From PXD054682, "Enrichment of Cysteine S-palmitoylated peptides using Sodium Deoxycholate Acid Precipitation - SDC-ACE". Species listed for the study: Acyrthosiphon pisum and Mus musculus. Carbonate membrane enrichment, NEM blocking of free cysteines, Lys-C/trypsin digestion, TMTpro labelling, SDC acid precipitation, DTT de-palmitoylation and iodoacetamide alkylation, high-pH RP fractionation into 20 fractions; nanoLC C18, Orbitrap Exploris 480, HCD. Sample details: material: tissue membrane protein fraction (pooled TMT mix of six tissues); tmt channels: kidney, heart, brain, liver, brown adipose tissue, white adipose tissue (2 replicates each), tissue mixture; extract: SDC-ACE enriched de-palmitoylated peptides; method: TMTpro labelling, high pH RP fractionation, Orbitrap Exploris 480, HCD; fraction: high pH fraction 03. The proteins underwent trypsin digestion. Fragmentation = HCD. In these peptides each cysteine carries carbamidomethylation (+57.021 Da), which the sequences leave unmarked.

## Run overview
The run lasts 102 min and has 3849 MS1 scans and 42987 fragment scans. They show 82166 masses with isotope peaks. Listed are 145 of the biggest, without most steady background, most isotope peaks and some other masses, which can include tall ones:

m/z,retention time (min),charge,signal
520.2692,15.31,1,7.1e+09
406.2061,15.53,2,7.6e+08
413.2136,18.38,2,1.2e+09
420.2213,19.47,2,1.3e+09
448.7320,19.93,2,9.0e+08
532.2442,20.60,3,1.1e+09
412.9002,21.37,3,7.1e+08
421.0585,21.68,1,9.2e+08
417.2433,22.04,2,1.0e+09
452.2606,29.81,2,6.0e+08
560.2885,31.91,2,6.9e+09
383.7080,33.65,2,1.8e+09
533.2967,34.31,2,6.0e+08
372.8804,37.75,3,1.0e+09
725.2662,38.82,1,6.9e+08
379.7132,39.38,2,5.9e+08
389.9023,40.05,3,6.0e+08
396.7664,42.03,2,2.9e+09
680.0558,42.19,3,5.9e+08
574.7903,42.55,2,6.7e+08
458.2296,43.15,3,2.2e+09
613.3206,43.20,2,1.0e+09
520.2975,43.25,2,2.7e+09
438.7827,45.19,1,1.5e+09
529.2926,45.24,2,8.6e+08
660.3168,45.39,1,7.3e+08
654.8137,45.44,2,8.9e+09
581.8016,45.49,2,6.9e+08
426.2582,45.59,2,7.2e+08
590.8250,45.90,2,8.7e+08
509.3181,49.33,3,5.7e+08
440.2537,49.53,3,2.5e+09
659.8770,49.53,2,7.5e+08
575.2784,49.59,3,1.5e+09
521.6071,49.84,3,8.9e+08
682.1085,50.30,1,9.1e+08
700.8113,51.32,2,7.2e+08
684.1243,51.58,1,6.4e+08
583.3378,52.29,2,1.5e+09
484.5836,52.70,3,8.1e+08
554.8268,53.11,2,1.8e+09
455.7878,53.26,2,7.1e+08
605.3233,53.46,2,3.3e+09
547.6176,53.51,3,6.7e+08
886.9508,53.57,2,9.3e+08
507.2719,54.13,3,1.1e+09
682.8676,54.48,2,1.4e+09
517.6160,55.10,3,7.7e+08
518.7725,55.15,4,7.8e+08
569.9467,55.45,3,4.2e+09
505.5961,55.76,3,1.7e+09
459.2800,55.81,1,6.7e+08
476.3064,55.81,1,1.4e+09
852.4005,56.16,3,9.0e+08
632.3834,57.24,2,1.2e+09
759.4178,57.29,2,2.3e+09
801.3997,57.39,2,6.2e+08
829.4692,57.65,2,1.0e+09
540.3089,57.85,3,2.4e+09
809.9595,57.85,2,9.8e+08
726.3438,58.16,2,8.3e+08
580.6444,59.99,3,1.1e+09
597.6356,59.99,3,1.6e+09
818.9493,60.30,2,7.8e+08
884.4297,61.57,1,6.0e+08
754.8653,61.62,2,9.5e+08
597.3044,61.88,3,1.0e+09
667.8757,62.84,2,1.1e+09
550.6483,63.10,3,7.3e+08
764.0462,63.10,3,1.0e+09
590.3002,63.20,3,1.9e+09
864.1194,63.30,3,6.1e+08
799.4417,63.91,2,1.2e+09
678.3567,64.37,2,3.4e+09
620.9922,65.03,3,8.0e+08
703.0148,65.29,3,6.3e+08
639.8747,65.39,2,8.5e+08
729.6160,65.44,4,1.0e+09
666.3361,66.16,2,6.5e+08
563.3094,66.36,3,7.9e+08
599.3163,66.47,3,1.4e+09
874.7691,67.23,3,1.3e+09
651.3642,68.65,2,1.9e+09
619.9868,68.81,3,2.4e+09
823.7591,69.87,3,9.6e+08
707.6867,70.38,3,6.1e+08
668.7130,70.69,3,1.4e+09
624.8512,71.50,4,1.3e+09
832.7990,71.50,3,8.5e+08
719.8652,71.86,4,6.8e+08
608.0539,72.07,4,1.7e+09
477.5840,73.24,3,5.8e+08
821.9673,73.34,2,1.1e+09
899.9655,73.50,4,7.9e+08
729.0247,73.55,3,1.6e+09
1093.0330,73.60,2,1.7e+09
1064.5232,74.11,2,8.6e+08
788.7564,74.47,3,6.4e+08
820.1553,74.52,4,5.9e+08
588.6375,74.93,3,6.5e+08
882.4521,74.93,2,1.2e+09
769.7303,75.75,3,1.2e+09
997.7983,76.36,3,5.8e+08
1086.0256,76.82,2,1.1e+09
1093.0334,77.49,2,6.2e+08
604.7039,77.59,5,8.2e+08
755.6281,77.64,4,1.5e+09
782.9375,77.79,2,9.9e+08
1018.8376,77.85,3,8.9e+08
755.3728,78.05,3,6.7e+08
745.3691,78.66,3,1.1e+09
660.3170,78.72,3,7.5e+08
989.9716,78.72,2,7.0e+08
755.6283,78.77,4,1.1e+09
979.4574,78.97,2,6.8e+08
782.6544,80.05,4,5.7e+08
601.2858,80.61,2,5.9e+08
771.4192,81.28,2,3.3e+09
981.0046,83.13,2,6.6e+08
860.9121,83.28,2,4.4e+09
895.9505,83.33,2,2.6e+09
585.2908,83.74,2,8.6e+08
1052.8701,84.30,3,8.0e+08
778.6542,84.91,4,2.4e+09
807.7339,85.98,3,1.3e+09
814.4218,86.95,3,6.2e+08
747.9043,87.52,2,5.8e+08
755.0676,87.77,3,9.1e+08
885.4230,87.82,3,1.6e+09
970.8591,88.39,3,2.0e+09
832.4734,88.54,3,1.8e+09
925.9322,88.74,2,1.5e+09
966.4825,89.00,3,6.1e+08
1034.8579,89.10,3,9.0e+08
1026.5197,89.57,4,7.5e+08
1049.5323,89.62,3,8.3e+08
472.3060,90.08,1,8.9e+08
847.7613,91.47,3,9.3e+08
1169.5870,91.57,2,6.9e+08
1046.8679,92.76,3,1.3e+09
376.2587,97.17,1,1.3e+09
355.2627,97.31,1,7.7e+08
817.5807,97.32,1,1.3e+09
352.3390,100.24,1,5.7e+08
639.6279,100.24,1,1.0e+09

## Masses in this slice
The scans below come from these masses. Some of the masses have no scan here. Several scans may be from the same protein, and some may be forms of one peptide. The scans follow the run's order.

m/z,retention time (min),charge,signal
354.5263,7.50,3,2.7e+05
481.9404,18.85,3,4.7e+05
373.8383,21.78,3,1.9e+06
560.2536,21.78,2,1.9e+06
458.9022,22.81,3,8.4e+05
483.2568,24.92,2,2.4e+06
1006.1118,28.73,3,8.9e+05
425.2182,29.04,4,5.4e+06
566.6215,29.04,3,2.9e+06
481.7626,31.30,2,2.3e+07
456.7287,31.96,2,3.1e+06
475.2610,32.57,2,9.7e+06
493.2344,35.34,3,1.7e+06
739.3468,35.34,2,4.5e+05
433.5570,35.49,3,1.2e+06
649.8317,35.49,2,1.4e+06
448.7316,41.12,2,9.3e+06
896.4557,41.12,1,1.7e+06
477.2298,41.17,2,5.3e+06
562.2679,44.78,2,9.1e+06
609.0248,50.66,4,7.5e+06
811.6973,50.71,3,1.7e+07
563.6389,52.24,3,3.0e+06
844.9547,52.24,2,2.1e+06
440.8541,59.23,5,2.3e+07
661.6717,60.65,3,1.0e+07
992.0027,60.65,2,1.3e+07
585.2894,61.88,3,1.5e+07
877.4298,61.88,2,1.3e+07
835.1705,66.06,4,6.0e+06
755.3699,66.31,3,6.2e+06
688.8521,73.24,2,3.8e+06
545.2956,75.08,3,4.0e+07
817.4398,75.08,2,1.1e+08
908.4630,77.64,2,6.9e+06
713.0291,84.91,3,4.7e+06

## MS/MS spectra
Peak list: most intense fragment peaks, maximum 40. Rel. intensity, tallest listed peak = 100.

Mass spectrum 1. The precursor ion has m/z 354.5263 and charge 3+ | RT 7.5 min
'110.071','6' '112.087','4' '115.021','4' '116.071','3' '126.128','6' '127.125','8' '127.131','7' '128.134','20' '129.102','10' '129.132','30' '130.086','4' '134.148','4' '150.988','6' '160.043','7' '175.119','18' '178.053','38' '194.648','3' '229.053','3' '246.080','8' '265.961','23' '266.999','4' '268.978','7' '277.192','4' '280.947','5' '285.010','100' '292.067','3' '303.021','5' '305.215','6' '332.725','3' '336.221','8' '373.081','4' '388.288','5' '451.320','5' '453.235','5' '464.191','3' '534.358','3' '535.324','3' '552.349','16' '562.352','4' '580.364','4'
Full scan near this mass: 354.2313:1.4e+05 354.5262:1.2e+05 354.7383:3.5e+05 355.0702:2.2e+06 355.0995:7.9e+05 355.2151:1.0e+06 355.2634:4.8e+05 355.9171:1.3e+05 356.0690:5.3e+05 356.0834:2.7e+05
Call: RLRTACER
ID confidence: 90%
Protein: Heat shock cognate 71 kDa protein (Hspa8, P63017) (or a close relative)
Identified fragments: immonium R-NH3 112.087, y1 175.119, y7^2 453.235, y3 464.191, b5-H2O 580.364

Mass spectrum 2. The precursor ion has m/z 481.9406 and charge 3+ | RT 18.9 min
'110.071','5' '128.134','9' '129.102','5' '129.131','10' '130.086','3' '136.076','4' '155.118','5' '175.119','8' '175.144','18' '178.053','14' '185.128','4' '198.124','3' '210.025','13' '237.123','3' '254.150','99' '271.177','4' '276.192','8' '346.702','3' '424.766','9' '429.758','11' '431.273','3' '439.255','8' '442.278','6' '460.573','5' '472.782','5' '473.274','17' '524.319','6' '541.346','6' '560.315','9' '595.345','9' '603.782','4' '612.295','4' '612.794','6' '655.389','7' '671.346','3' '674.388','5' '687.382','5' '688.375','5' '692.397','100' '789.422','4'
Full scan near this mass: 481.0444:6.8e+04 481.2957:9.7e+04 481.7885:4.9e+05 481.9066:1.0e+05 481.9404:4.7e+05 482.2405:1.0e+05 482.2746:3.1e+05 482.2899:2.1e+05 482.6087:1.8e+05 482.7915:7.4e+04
Call: IRATVNTQEQKR
ID confidence: 90%
Protein: Dual specificity mitogen-activated protein kinase kinase 3 (Map2k3, O09110)
Identified fragments: y1 175.119, b5^2 271.177, y3 431.273, b4 442.278, b5-NH3 524.319, b5 541.346, y4 560.315, b6 655.389, y5-NH3 671.346, y5 688.375, y6 789.422

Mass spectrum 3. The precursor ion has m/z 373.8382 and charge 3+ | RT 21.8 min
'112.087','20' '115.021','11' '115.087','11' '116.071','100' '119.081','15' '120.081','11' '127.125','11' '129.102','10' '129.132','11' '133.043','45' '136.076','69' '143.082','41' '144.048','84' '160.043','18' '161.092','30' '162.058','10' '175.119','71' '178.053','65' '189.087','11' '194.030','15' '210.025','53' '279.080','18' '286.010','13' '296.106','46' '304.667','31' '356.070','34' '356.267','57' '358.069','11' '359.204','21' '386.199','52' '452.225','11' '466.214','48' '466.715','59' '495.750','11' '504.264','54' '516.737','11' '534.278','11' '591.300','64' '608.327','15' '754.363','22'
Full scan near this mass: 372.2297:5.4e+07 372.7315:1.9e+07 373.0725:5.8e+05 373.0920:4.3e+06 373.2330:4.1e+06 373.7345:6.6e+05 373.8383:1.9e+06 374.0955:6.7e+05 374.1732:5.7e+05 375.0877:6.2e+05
Call: STCYGGYRR
ID confidence: 99%
Protein: Fibrillin-1 (Fbn1, Q61554)
Identified fragments: immonium R-NH3 112.087, immonium C(cam) 133.043, immonium Y 136.076, a2 161.092, y1 175.119, b2 189.087, y5^2 304.667, y6^2 386.199, y7^2 466.214, y8^2 516.737, y4-NH3 534.278, y5-NH3 591.300, y5 608.327, y6-NH3 754.363

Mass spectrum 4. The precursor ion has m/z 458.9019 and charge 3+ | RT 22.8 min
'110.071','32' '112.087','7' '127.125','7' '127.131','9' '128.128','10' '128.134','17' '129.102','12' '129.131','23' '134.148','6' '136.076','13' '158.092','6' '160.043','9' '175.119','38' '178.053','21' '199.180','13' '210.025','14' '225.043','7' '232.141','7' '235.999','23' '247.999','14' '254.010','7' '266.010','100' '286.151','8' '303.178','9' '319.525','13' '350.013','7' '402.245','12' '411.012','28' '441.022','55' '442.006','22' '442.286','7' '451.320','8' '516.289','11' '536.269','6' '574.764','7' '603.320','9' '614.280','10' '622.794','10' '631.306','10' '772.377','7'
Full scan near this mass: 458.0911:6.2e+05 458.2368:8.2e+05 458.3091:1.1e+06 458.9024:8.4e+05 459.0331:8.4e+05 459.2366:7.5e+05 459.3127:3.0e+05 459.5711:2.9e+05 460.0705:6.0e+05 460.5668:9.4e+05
Call: LIRDCNSNVQR
ID confidence: 99%
Protein: Rho guanine nucleotide exchange factor 5 (Arhgef5, E9Q7D5)
Identified fragments: immonium R-NH3 112.087, y1-NH3 158.092, y1 175.119, a2 199.180, y2-NH3 286.151, y2 303.178, y3 402.245, y4 516.289, y9^2 574.764, y5 603.320, y10-NH3^2 622.794, y10^2 631.306, b6 772.377

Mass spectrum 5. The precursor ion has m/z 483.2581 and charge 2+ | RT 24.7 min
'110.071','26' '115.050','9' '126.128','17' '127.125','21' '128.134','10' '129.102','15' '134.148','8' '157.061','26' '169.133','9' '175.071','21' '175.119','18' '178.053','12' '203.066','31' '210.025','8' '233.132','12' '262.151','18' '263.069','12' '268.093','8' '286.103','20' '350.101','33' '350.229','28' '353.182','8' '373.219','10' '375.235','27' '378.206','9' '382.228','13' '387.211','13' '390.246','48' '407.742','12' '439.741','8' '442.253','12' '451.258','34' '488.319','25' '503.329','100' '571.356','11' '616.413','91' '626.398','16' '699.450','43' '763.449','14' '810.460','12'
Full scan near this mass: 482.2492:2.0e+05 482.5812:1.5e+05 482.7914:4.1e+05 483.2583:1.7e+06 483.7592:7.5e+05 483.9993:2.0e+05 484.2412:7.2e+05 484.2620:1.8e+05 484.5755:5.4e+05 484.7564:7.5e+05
Call: SDM(ox)LLSRK
ID confidence: 99%
Protein: Protein NipSnap homolog 2 (Nipsnap2, O55126)
Identified fragments: y1-H2O 129.102, a2 175.071, b2 203.066, internal DM(ox) 263.069, b3-CH4SO 286.103, b3 350.101, y6-CH4SO^2 350.229, y3-NH3 373.219, y6^2 382.228, y3 390.246, y7-CH4SO^2 407.742, y7^2 439.741, precursor-CH4SO^2 451.258, y4 503.329, y5 616.413, y6-CH4SO 699.450, y6 763.449

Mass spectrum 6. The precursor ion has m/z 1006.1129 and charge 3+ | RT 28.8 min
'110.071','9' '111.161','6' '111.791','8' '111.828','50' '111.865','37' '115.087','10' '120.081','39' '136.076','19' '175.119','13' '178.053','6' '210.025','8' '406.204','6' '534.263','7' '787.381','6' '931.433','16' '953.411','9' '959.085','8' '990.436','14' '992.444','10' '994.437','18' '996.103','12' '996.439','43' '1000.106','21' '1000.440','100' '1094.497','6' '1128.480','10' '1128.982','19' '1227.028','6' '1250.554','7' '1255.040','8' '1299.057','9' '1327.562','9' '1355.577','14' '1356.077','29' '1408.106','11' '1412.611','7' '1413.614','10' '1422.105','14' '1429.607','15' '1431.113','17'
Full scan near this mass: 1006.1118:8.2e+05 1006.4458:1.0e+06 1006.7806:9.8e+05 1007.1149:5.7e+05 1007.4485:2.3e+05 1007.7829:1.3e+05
Call: AAFGGSGGRGSSSGGGYSSGSSSYGSGGRQSGSR
ID confidence: 60%
Protein: Keratin, type II cytoskeletal 2 epidermal (KRT2, P35908, Homo sapiens) (or a close relative), a common contaminant, if the peptide is right
Identified fragments: a2 115.087, immonium F 120.081, immonium Y 136.076, y1 175.119, y4 406.204, y5 534.263, y8-NH3 787.381, y10-NH3 931.433, precursor-H2O^3 1000.106, precursor-NH3^3 1000.440, y11-NH3 1094.497, y25^2 1128.480, y25^2 13C 1128.982, b16 1250.554, y28-NH3^2 1255.040, y15-NH3 1412.611, b17 1413.614

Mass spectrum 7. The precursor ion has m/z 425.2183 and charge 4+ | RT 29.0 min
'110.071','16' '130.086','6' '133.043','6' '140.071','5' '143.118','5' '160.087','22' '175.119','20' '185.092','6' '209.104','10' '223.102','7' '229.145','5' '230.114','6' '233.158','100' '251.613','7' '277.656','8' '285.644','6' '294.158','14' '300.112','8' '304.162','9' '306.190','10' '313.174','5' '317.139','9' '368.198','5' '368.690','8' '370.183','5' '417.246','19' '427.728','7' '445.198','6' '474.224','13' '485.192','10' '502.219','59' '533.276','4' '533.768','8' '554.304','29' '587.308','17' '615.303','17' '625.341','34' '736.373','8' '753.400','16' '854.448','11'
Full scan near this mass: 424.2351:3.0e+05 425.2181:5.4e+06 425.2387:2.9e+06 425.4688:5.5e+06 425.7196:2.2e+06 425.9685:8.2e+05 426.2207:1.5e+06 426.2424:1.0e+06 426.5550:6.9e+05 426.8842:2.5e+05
Call: CRQGLQTTQAHLER
ID confidence: 99%
Protein: GTPase-activating protein and VPS9 domain-containing protein 1 (Gapvd1, Q6PAR5)
Identified fragments: immonium H 110.071, a1 133.043, y1 175.119, internal AH 209.104, b3^2 223.102, internal QT 230.114, b4^2 251.613, y4^2 277.656, b2-NH3 300.112, y2 304.162, y5^2 313.174, b2 317.139, y6-H2O^2 368.198, y6-NH3^2 368.690, y3 417.246, y7^2 427.728, b3 445.198, a4 474.224, b4-NH3 485.192, b4 502.219, y9-H2O^2 533.276, y9-NH3^2 533.768, y4 554.304, a5 587.308, b5 615.303, y5 625.341, y6-NH3 736.373, y6 753.400, y7 854.448

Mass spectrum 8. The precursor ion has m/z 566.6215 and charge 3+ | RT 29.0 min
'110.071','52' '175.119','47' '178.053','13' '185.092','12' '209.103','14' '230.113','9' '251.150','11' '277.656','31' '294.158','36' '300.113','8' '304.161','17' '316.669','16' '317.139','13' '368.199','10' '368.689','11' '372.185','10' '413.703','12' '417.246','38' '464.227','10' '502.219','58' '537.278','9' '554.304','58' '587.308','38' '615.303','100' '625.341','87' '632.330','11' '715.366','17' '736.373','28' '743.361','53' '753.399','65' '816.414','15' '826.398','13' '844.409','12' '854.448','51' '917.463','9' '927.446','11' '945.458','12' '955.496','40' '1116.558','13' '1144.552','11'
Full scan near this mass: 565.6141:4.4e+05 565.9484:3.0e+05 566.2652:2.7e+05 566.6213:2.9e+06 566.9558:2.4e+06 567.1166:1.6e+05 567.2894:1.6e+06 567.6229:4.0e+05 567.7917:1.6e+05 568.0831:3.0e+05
Same neutral mass as scan 7, in a different charge state and at about the same time. The peaks in common include scan 7's y1, y2, y3, y4, y4^2, y5, y6 and y7.
Call: CRQGLQTTQAHLER
ID confidence: 99%
Protein: GTPase-activating protein and VPS9 domain-containing protein 1 (Gapvd1, Q6PAR5)
Identified fragments: immonium H 110.071, y1 175.119, internal AH 209.103, internal QT 230.113, internal HL 251.150, y4^2 277.656, b2-NH3 300.113, y2 304.161, b2 317.139, y6-H2O^2 368.199, y6-NH3^2 368.689, b6^2 372.185, b7-H2O^2 413.703, y3 417.246, b8-H2O^2 464.227, b4 502.219, y4-NH3 537.278, y4 554.304, a5 587.308, b5 615.303, y5 625.341, a6 715.366, y6-NH3 736.373, b6 743.361, y6 753.399, a7 816.414, b7-H2O 826.398, b7 844.409, y7 854.448, a8 917.463, b8-H2O 927.446, b8 945.458, y8 955.496, a10 1116.558, b10 1144.552

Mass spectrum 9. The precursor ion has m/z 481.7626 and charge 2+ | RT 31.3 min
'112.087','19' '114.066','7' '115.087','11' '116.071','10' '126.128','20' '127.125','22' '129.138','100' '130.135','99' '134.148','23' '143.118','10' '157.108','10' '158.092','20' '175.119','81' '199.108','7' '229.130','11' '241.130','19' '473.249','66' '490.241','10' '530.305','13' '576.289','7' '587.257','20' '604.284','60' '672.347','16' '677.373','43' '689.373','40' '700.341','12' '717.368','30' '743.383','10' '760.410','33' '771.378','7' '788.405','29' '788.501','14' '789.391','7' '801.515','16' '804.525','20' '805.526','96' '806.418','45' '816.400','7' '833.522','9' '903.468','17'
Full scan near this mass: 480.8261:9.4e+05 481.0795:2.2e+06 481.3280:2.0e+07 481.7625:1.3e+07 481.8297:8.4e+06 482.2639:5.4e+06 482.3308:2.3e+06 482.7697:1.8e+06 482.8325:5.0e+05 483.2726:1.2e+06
Call: REFGNLAR
ID confidence: 99%
Protein: Cytochrome b-c1 complex subunit 8 (Uqcrq, Q9CQ69)
Identified fragments: immonium R-NH3 112.087, y1-H2O 157.108, y1-NH3 158.092, y1 175.119, y2-NH3 229.130, precursor-NH3^2 473.249, b4 490.241, y5 530.305, a5 576.289, b5-NH3 587.257, b5 604.284, y6 677.373, a6 689.373, b6-NH3 700.341, b6 717.368, a7 760.410, b7-NH3 771.378, b7 788.405, y7-NH3 789.391, y7 806.418

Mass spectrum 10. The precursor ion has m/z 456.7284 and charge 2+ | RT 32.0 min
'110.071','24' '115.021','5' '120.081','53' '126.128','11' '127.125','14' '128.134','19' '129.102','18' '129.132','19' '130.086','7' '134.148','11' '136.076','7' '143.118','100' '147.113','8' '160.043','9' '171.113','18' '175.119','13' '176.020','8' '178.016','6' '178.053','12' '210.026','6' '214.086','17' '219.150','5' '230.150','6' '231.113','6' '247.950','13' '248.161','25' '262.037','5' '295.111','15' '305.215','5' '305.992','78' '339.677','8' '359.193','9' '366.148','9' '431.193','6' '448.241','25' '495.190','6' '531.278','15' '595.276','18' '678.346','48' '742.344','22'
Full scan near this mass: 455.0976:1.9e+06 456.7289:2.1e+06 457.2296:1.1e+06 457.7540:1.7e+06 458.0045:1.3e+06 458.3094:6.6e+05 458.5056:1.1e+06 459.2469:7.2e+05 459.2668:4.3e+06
Call: AVFM(ox)AETK
ID confidence: 99%
Protein: Argininosuccinate lyase (Asl, Q91YI0)
Identified fragments: immonium F 120.081, y1-H2O 129.102, y1-NH3 130.086, a2 143.118, y1 147.113, b2 171.113, y2-H2O 230.150, y2 248.161, internal FM(ox) 295.111, y3-H2O 359.193, internal FM(ox)A 366.148, y4 448.241, internal FM(ox)AE 495.190, y5-CH4SO 531.278, y5 595.276, y6-CH4SO 678.346, y6 742.344

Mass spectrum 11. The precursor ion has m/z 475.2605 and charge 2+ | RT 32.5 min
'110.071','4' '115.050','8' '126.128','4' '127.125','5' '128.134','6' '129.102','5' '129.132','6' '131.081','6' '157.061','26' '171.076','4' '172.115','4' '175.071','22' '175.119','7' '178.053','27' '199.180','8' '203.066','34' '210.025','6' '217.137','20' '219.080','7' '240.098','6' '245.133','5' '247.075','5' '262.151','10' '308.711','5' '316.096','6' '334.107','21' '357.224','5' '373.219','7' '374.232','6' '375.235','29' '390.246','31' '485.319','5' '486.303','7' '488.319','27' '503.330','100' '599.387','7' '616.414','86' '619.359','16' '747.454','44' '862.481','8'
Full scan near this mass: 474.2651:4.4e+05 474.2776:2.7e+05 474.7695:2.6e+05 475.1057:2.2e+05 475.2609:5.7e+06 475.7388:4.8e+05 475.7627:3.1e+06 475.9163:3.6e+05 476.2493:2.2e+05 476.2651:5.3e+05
Against scan 5, this peptide measures about 16.00 Da lighter. Recurring here: that scan's b2, y3, y4 and y5. Moved by the same mass, divided by the ion's charge: scan 5's b3 to 334.107, y6 to 747.454, y6^2 to 374.232.
Call: SDMLLSRK
ID confidence: 99%
Protein: Protein NipSnap homolog 2 (Nipsnap2, O55126)
Identified fragments: y1-H2O 129.102, a2 175.071, b2 203.066, internal ML-CO 217.137, internal DM-CO 219.080, internal ML 245.133, internal DM 247.075, y5^2 308.711, b3-H2O 316.096, b3 334.107, internal LSR 357.224, y3-NH3 373.219, y6^2 374.232, y3 390.246, y4-H2O 485.319, y4-NH3 486.303, y4 503.330, y5-NH3 599.387, y5 616.414, y6 747.454, y7 862.481

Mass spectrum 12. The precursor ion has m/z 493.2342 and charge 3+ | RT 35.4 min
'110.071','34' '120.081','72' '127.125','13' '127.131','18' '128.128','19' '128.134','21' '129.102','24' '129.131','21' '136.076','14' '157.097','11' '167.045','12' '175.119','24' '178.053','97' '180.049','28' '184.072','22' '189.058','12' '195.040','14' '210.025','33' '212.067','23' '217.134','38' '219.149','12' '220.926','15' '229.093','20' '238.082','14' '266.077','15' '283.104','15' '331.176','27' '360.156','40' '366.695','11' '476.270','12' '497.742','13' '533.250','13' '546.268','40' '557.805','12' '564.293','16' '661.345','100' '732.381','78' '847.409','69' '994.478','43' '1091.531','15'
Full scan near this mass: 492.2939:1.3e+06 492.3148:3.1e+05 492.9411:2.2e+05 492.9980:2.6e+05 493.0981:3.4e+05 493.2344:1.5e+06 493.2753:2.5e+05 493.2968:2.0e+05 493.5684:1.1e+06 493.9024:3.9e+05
Call: NNASPFDAPCRTK
ID confidence: 99%
Protein: Transmembrane 9 superfamily member 1 (Tm9sf1, Q9DBU0)
Identified fragments: immonium F 120.081, y1-H2O 129.102, b2-NH3 212.067, b2 229.093, b3-NH3 283.104, y5^2 331.176, internal PFD 360.156, y6^2 366.695, y8^2 497.742, y9^2 546.268, y4 564.293, y5 661.345, y6 732.381, y7 847.409, y8 994.478, y9 1091.531

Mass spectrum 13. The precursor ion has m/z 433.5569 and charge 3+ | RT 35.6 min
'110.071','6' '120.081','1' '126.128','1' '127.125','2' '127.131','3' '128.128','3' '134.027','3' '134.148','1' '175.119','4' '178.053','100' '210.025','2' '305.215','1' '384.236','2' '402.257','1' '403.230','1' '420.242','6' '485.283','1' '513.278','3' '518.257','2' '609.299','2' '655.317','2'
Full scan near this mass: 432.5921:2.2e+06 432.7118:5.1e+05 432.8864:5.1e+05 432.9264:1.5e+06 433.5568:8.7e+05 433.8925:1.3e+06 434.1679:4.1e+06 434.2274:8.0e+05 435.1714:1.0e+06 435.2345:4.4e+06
Call: RQVELSTM(ox)YR
ID confidence: 90%
Protein: Glutamate receptor ionotropic, NMDA 1 (Grin1, P35438)
Identified fragments: y1 175.119, b3 384.236, a4 485.283, b4 513.278, y5-CH4SO 609.299

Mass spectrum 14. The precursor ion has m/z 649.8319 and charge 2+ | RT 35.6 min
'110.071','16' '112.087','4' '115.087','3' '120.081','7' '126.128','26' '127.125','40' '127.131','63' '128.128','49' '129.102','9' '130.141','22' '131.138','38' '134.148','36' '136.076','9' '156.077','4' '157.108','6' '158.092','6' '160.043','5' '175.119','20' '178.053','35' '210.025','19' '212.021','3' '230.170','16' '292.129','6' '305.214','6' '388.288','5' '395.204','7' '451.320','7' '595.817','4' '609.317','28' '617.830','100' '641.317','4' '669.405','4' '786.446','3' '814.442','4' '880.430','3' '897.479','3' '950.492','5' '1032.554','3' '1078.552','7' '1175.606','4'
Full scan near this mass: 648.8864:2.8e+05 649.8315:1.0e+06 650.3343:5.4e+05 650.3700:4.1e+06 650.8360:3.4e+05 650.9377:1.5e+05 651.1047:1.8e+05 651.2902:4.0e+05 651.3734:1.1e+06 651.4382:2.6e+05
Call: RQVELSTM(ox)YR
ID confidence: 60%
Protein: Glutamate receptor ionotropic, NMDA 1 (Grin1, P35438), if the peptide is right
Identified fragments: immonium R-NH3 112.087, immonium Y 136.076, y1-H2O 157.108, y1-NH3 158.092, y1 175.119, precursor-CH4SO^2 617.830, precursor-NH3^2 641.317, a7 786.446, b7 814.442, b8-CH4SO 897.479, y8-CH4SO 950.492, y9-CH4SO 1078.552

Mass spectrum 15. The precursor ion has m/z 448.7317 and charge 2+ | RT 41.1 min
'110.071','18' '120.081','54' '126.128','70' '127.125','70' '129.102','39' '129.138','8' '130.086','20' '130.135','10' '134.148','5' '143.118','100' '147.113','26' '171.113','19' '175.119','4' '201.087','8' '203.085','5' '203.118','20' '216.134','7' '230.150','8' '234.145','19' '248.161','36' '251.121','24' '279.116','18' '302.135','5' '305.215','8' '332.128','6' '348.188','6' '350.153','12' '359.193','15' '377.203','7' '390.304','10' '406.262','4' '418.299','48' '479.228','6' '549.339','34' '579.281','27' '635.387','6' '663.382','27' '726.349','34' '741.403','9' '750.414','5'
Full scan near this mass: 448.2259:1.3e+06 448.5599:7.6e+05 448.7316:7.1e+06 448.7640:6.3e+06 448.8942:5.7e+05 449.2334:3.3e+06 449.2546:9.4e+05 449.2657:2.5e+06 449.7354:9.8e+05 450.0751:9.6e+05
Relative to scan 10, this peptide measures about 15.99 Da lighter. The peaks in common include scan 10's b2, y1 and y2. Moved by the same mass: that scan's y5 to 579.281, y6 to 726.349.
Call: AVFMAETK
ID confidence: 99%
Protein: Argininosuccinate lyase (Asl, Q91YI0)
Identified fragments: immonium F 120.081, y1-H2O 129.102, y1-NH3 130.086, a2 143.118, y1 147.113, b2 171.113, internal AE 201.087, internal MA 203.085, y2-H2O 230.150, y2 248.161, internal FM-CO 251.121, internal FM 279.116, internal AET 302.135, internal MAE 332.128, internal FMA 350.153, y3-H2O 359.193, y3 377.203, y5 579.281, y6 726.349

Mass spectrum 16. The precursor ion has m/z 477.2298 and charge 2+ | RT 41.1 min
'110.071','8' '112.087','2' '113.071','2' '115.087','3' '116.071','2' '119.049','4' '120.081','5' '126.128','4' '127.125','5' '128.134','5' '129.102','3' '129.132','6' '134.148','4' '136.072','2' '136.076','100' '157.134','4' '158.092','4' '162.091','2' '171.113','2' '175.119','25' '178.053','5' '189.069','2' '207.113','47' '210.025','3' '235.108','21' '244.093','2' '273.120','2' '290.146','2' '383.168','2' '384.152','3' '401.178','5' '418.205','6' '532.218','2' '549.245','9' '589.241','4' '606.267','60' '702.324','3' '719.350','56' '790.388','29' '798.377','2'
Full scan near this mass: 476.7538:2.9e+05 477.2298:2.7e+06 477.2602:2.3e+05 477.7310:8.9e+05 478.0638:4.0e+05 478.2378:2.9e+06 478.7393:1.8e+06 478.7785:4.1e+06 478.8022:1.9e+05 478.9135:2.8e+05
Call: YALGMQDR
ID confidence: 99%
Protein: Epithelial discoidin domain-containing receptor 1 (Ddr1, Q03146)
Identified fragments: immonium R-NH3 112.087, immonium Y 136.076, y1-NH3 158.092, internal LG 171.113, y1 175.119, internal GM 189.069, a2 207.113, b2 235.108, internal QD 244.093, y2-NH3 273.120, y2 290.146, y3-NH3 401.178, y3 418.205, y4-NH3 532.218, y4 549.245, y5-NH3 589.241, y5 606.267, y6-NH3 702.324, y6 719.350, y7 790.388

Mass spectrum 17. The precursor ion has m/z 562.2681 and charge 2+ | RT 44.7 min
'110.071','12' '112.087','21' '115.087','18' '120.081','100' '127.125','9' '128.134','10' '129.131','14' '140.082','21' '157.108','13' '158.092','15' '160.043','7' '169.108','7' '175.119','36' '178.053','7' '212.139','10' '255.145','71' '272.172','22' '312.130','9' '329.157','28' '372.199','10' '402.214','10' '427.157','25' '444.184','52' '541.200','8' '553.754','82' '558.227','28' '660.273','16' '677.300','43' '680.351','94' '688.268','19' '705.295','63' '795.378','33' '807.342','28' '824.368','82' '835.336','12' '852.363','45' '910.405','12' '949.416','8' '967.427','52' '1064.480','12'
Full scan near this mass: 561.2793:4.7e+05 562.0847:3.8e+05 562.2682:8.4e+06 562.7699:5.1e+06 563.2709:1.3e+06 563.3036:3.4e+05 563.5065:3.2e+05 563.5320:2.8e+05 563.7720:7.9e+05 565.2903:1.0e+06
Call: RGDDGGFFPR
ID confidence: 99%
Protein: Transmembrane 9 superfamily member 1 (Tm9sf1, Q9DBU0)
Identified fragments: immonium R-NH3 112.087, immonium F 120.081, y1-H2O 157.108, y1-NH3 158.092, y1 175.119, y2-NH3 255.145, y2 272.172, b3-NH3 312.130, b3 329.157, y3-NH3 402.214, b4-NH3 427.157, b4 444.184, b6-NH3 541.200, precursor-NH3^2 553.754, b6 558.227, a7 677.300, y6 680.351, b7-NH3 688.268, b7 705.295, y7 795.378, a8 824.368, b8-NH3 835.336, b8 852.363, y8 910.405, b9 949.416, y9 967.427

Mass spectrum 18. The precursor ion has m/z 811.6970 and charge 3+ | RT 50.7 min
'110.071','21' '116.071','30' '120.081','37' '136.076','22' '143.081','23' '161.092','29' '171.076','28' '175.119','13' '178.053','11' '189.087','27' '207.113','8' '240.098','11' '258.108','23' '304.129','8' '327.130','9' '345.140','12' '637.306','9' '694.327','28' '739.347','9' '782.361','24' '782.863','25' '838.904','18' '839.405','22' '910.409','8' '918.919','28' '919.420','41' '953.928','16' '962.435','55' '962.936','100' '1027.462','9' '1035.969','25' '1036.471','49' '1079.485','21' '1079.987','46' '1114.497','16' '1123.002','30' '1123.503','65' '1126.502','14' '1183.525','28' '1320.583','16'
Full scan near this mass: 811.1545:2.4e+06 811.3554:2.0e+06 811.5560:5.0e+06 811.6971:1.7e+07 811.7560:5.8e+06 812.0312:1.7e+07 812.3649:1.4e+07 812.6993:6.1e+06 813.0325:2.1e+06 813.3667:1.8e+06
Call: STSSFSCLSRHGGGGGGFGGGGFGSR
ID confidence: 99%
Protein: Keratin, type II cytoskeletal 2 epidermal (KRT2, P35908, Homo sapiens) (or a close relative), a common contaminant
Identified fragments: immonium H 110.071, immonium F 120.081, a2 161.092, b2-H2O 171.076, y1 175.119, b2 189.087, b3-H2O 258.108, b4-H2O 345.140, y7 637.306, y8 694.327, y18^2 782.361, y18^2 13C 782.863, y19^2 838.904, y19^2 13C 839.405, y20-NH3^2 910.409, y20^2 918.919, y20^2 13C 919.420, y21-NH3^2 953.928, y21^2 962.435, y21^2 13C 962.936, y22-NH3^2 1027.462, y22^2 1035.969, y22^2 13C 1036.471, y23^2 1079.485, y23^2 13C 1079.987, y24-NH3^2 1114.497, y24^2 1123.002, y24^2 13C 1123.503, y14 1126.502, y15 1183.525, y16 1320.583

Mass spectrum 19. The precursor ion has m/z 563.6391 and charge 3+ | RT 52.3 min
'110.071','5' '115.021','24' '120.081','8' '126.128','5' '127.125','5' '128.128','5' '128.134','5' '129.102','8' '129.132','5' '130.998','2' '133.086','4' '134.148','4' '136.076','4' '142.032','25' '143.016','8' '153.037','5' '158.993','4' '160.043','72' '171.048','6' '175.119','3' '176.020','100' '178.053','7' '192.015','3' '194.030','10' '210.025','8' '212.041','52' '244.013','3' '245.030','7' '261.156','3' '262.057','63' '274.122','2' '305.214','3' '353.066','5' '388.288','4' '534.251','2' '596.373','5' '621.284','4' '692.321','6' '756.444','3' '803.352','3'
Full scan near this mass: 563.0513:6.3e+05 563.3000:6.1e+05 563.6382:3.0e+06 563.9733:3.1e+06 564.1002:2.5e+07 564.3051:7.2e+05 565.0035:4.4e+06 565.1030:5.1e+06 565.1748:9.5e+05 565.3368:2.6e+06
Call: IKCLLQIQASSGENK
ID confidence: 90%
Protein: Mitochondrial carnitine/acylcarnitine carrier protein (Slc25a20, Q9Z2Z6)
Identified fragments: y1-H2O 129.102, y2 261.156, y5 534.251, y6 621.284, y7 692.321, b6 756.444, y8-NH3 803.352

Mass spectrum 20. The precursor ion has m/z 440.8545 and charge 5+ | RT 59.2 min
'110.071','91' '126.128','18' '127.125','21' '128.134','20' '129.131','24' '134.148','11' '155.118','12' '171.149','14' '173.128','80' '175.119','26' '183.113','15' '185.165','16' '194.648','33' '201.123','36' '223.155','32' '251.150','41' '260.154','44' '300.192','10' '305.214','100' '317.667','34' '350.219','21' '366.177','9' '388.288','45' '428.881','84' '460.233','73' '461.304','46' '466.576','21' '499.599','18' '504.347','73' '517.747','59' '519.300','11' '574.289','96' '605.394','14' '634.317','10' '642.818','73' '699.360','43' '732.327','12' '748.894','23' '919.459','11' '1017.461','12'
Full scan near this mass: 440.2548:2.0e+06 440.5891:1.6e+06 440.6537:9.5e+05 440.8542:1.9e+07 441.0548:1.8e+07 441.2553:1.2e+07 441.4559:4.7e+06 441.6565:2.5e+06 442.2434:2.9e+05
Call: no reliable match

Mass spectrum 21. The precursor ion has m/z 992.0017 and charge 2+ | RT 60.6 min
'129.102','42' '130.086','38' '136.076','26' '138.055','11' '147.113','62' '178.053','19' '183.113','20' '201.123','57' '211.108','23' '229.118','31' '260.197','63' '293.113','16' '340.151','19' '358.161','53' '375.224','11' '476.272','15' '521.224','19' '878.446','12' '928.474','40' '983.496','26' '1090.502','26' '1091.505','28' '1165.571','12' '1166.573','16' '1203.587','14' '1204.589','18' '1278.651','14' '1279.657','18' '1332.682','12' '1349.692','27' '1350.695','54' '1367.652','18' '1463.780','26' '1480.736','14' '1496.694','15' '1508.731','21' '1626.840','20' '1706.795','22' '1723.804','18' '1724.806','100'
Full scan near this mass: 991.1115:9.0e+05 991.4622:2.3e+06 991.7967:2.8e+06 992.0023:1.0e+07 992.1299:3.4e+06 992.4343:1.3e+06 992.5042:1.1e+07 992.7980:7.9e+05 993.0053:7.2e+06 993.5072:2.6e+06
Call: EVEYIALSRDTTETDLK
ID confidence: 99%
Protein: von Willebrand factor A domain-containing protein 8 (Vwa8, Q8CC88)
Identified fragments: y1-H2O 129.102, y1-NH3 130.086, immonium Y 136.076, y1 147.113, a2 201.123, b2-H2O 211.108, b2 229.118, y2 260.197, internal EY 293.113, b3-H2O 340.151, b3 358.161, y3 375.224, y4 476.272, b4 521.224, y10 1165.571, y10 13C 1166.573, y11 1278.651, y11 13C 1279.657, y12 1349.692, b15 1723.804

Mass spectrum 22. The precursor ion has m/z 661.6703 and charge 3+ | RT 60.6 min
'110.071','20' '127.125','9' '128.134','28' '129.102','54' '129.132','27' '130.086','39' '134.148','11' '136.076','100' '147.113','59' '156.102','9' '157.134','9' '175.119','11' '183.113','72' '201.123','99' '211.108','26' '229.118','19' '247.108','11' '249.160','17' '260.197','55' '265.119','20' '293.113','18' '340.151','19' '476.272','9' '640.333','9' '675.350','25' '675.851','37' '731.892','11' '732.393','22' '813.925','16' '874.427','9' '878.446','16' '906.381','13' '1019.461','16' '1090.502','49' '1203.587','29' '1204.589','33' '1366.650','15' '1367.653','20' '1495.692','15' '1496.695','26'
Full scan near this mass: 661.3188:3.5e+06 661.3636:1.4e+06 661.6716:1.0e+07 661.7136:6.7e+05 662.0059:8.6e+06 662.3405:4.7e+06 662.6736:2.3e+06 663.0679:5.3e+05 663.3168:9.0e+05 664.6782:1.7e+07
Same neutral mass as scan 21, at another charge and at about the same time. Shared peaks include scan 21's b2, y1, y2 and y4.
Call: EVEYIALSRDTTETDLK
ID confidence: 90%
Protein: von Willebrand factor A domain-containing protein 8 (Vwa8, Q8CC88)
Identified fragments: y1-H2O 129.102, y1-NH3 130.086, immonium Y 136.076, y1 147.113, a2 201.123, b2-H2O 211.108, b2 229.118, y2 260.197, internal EY-CO 265.119, internal EY 293.113, b3-H2O 340.151, y4 476.272, y12^2 675.350, y12^2 13C 675.851, y13^2 731.892

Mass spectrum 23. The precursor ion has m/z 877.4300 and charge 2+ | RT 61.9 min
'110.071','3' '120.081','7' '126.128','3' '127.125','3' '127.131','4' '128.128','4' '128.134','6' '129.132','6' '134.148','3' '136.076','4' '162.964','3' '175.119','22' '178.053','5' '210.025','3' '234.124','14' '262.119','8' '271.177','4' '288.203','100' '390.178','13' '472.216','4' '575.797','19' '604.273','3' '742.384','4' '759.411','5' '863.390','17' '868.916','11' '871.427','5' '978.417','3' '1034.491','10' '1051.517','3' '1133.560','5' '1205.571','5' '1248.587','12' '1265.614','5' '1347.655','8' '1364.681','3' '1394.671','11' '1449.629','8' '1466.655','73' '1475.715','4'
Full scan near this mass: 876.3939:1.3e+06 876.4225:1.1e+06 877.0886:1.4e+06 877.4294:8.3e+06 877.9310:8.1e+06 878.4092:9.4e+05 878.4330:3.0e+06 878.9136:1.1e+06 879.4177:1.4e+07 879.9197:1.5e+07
Call: NFQVDVYEAREDIR
ID confidence: 99%
Protein: Kynurenine 3-monooxygenase (Kmo, Q91WN4)
Identified fragments: immonium F 120.081, immonium Y 136.076, y1 175.119, a2 234.124, b2 262.119, y2-NH3 271.177, y2 288.203, b3 390.178, b4-NH3 472.216, y9^2 575.797, b5 604.273, y6-NH3 742.384, y6 759.411, precursor-NH3^2 868.916, y7-NH3 871.427, b8-NH3 978.417, y8-NH3 1034.491, y8 1051.517, y9-NH3 1133.560, y10-NH3 1248.587, y10 1265.614, y11-NH3 1347.655, y11 1364.681, b12-NH3 1449.629, b12 1466.655, y12-NH3 1475.715

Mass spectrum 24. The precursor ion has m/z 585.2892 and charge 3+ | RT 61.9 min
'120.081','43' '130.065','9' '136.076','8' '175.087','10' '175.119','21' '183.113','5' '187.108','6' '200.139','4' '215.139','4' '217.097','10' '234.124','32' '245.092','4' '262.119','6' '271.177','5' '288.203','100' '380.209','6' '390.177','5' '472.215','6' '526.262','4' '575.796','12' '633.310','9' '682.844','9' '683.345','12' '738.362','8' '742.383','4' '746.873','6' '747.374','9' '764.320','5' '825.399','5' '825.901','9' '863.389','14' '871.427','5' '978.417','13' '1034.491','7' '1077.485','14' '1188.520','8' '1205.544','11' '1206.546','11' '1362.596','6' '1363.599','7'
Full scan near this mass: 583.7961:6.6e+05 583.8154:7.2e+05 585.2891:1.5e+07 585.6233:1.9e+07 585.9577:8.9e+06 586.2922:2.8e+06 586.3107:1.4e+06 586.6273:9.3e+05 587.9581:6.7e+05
The same neutral mass as scan 23, in a different charge state and at about the same time. The peaks in common include scan 23's b2, b3, y1, y2 and y9^2.
Call: NFQVDVYEAREDIR
ID confidence: 99%
Protein: Kynurenine 3-monooxygenase (Kmo, Q91WN4)
Identified fragments: immonium F 120.081, immonium Y 136.076, y1 175.119, a2 234.124, b2-NH3 245.092, b2 262.119, y2-NH3 271.177, y2 288.203, y6^2 380.209, b3 390.177, b4-NH3 472.215, y8^2 526.262, y9^2 575.796, y10^2 633.310, y11^2 682.844, y11^2 13C 683.345, y12-NH3^2 738.362, y6-NH3 742.383, y12^2 746.873, y12^2 13C 747.374, y7-NH3 871.427, b8-NH3 978.417, y8-NH3 1034.491

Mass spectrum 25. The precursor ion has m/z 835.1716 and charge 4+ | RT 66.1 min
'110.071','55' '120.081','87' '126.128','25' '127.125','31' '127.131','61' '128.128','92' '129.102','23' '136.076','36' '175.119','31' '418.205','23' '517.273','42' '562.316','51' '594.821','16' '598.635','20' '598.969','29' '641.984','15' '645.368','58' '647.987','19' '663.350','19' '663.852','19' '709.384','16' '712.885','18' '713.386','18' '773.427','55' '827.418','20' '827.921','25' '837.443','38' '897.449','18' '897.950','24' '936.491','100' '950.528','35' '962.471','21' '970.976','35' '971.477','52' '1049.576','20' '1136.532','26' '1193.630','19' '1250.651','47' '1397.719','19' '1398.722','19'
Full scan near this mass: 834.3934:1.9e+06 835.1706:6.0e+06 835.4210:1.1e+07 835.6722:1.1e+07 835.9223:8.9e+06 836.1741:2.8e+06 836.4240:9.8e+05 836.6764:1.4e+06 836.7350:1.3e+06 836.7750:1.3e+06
Call: unidentified

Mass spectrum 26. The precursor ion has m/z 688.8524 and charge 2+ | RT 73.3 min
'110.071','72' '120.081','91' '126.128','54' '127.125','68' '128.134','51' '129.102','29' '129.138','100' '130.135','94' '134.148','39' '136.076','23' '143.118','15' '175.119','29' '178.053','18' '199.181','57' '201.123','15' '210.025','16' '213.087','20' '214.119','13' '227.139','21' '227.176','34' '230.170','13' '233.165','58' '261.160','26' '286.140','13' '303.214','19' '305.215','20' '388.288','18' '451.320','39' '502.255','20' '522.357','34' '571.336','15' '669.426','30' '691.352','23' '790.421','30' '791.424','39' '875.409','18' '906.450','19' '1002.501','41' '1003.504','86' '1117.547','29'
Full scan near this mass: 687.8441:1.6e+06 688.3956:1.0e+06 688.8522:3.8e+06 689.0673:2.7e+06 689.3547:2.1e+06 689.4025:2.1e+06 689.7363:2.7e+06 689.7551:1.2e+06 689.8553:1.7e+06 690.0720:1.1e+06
Call: LFNPDVSWDRK
ID confidence: 85%
Protein: Cytochrome c oxidase subunit NDUFA4 (Ndufa4, Q62425)
Identified fragments: immonium F 120.081, y1-H2O 129.102, a2 233.165, b2 261.160, y2 303.214, y5 691.352, y6 790.421, y8 1002.501

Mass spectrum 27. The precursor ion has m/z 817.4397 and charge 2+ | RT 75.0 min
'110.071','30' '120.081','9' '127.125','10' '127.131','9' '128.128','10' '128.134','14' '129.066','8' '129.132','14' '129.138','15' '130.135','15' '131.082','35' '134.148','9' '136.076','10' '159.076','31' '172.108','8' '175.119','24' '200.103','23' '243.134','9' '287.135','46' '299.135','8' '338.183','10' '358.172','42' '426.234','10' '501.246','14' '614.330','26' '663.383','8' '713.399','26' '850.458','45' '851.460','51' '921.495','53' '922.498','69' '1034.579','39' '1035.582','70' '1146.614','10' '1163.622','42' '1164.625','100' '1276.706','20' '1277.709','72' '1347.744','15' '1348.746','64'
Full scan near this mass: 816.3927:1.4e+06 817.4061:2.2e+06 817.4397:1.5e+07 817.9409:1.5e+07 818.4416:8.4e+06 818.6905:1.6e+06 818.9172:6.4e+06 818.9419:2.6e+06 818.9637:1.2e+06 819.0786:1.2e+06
Call: SAQALELAHVLYYR
ID confidence: 99%
Protein: Transmembrane protein 143 (Tmem143, Q8VD26)
Identified fragments: immonium H 110.071, a2 131.082, immonium Y 136.076, b2 159.076, internal AQ-CO 172.108, y1 175.119, internal AQ 200.103, internal LE 243.134, b3 287.135, y2 338.183, b4 358.172, y3 501.246, y4 614.330, y5 713.399, y6 850.458, y8 1034.579, y9 1163.622, y10 1276.706, y11 1347.744

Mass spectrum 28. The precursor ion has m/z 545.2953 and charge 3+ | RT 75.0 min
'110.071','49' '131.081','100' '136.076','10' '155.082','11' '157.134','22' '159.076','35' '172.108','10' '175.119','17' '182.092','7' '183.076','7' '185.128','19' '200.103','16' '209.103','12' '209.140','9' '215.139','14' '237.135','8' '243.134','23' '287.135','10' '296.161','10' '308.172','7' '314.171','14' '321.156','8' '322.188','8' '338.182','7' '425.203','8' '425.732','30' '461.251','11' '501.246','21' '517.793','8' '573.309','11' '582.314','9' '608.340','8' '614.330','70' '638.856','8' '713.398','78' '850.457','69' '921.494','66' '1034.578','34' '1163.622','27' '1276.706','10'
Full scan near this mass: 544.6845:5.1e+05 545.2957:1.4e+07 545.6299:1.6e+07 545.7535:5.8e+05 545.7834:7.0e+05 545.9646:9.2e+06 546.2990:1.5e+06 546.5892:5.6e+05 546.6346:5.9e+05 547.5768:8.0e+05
Same neutral mass as scan 27, in a different charge state and at about the same time. The peaks in common include scan 27's y2, y3, y4, y5, y6, y8, y9 and y10.
Call: SAQALELAHVLYYR
ID confidence: 99%
Protein: Transmembrane protein 143 (Tmem143, Q8VD26)
Identified fragments: immonium H 110.071, a2 131.081, immonium Y 136.076, internal AL-CO 157.134, b2 159.076, internal AQ-CO 172.108, y1 175.119, internal AL 185.128, internal AQ 200.103, internal AH 209.103, internal HV-CO 209.140, internal LE-CO 215.139, internal HV 237.135, internal LE 243.134, b3 287.135, internal ALE-H2O 296.161, internal AHV 308.172, internal ALE 314.171, y2-NH3 321.156, internal LAH 322.188, y2 338.182, y6^2 425.732, y3 501.246, y8^2 517.793, y9-H2O^2 573.309, y9^2 582.314, y4 614.330, y10^2 638.856, y5 713.398, y6 850.457, y8 1034.578, y9 1163.622, y10 1276.706

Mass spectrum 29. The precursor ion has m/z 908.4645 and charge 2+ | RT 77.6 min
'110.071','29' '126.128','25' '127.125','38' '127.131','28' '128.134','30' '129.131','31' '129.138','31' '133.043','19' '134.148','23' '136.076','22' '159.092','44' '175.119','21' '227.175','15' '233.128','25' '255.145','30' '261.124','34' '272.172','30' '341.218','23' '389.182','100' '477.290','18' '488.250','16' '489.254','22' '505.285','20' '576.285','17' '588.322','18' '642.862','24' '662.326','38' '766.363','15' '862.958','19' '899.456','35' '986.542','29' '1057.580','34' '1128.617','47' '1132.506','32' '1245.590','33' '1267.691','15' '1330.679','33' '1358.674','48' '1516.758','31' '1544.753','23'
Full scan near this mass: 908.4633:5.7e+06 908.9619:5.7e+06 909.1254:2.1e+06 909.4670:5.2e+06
Call: (ac)-SLCERAASGSALLWPR
ID confidence: 99%
Protein: Isoamyl acetate-hydrolyzing esterase 1 homolog (Iah1, Q9DB29)
Identified fragments: immonium C(cam) 133.043, immonium W 159.092, y1 175.119, y2-NH3 255.145, y2 272.172, y12^2 642.862, precursor-H2O^2 899.456, y9 986.542, y10 1057.580, y11 1128.617, b11 1132.506, b12 1245.590, y12-NH3 1267.691, a13 1330.679, b13 1358.674, a14 1516.758, b14 1544.753

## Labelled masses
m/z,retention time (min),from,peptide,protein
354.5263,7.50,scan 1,RLRTACER,Hspa8 (or a close relative)
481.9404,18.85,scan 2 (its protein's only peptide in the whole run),IRATVNTQEQKR,Map2k3 (rests on one peptide)
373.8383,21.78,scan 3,STCYGGYRR,Fbn1
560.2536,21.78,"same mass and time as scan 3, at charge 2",STCYGGYRR,Fbn1
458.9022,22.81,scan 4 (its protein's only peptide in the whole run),LIRDCNSNVQR,Arhgef5 (rests on one peptide)
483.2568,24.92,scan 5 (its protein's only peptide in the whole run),SDM(ox)LLSRK,Nipsnap2 (rests on one peptide)
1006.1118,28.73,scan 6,AAFGGSGGRGSSSGGGYSSGSSSYGSGGRQSGSR (uncertain),"KRT2 of Homo sapiens (or a close relative), a contaminant, if the peptide is right"
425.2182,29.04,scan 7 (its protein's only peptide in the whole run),CRQGLQTTQAHLER,Gapvd1 (rests on one peptide)
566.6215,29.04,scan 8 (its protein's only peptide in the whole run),CRQGLQTTQAHLER,Gapvd1 (rests on one peptide)
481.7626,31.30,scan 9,REFGNLAR,Uqcrq
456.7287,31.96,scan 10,AVFM(ox)AETK,Asl
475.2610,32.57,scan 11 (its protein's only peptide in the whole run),SDMLLSRK,Nipsnap2 (rests on one peptide)
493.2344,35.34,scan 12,NNASPFDAPCRTK,Tm9sf1
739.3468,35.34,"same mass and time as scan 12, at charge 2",NNASPFDAPCRTK,Tm9sf1
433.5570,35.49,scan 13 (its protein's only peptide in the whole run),RQVELSTM(ox)YR,Grin1 (rests on one peptide)
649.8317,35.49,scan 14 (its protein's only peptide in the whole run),RQVELSTM(ox)YR (uncertain),"Grin1, if the peptide is right (rests on one peptide)"
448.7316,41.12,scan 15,AVFMAETK,Asl
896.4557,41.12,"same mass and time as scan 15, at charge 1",AVFMAETK,Asl
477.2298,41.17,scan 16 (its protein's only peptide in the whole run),YALGMQDR,Ddr1 (rests on one peptide)
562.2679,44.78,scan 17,RGDDGGFFPR,Tm9sf1
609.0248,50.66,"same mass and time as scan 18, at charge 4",STSSFSCLSRHGGGGGGFGGGGFGSR,"KRT2 of Homo sapiens (or a close relative), a contaminant"
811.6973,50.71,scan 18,STSSFSCLSRHGGGGGGFGGGGFGSR,"KRT2 of Homo sapiens (or a close relative), a contaminant"
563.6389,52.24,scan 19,IKCLLQIQASSGENK,Slc25a20
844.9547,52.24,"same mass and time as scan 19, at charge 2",IKCLLQIQASSGENK,Slc25a20
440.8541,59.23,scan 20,unlabelled,-
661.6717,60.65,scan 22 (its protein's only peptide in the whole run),EVEYIALSRDTTETDLK,Vwa8 (rests on one peptide)
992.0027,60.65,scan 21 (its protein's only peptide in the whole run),EVEYIALSRDTTETDLK,Vwa8 (rests on one peptide)
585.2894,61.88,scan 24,NFQVDVYEAREDIR,Kmo
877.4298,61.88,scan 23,NFQVDVYEAREDIR,Kmo
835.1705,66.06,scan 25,unlabelled,-
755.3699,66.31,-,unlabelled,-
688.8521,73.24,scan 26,LFNPDVSWDRK,Ndufa4
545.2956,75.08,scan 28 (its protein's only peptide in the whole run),SAQALELAHVLYYR,Tmem143 (rests on one peptide)
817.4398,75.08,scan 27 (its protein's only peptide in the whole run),SAQALELAHVLYYR,Tmem143 (rests on one peptide)
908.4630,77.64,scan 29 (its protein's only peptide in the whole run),(ac)-SLCERAASGSALLWPR,Iah1 (rests on one peptide)
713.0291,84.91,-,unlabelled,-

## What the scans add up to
- Scans 12 and 17: 2 peptides of Transmembrane 9 superfamily member 1 (Tm9sf1, Q9DBU0). These scans cover residues 221-230 and 436-448 of its 606 residues.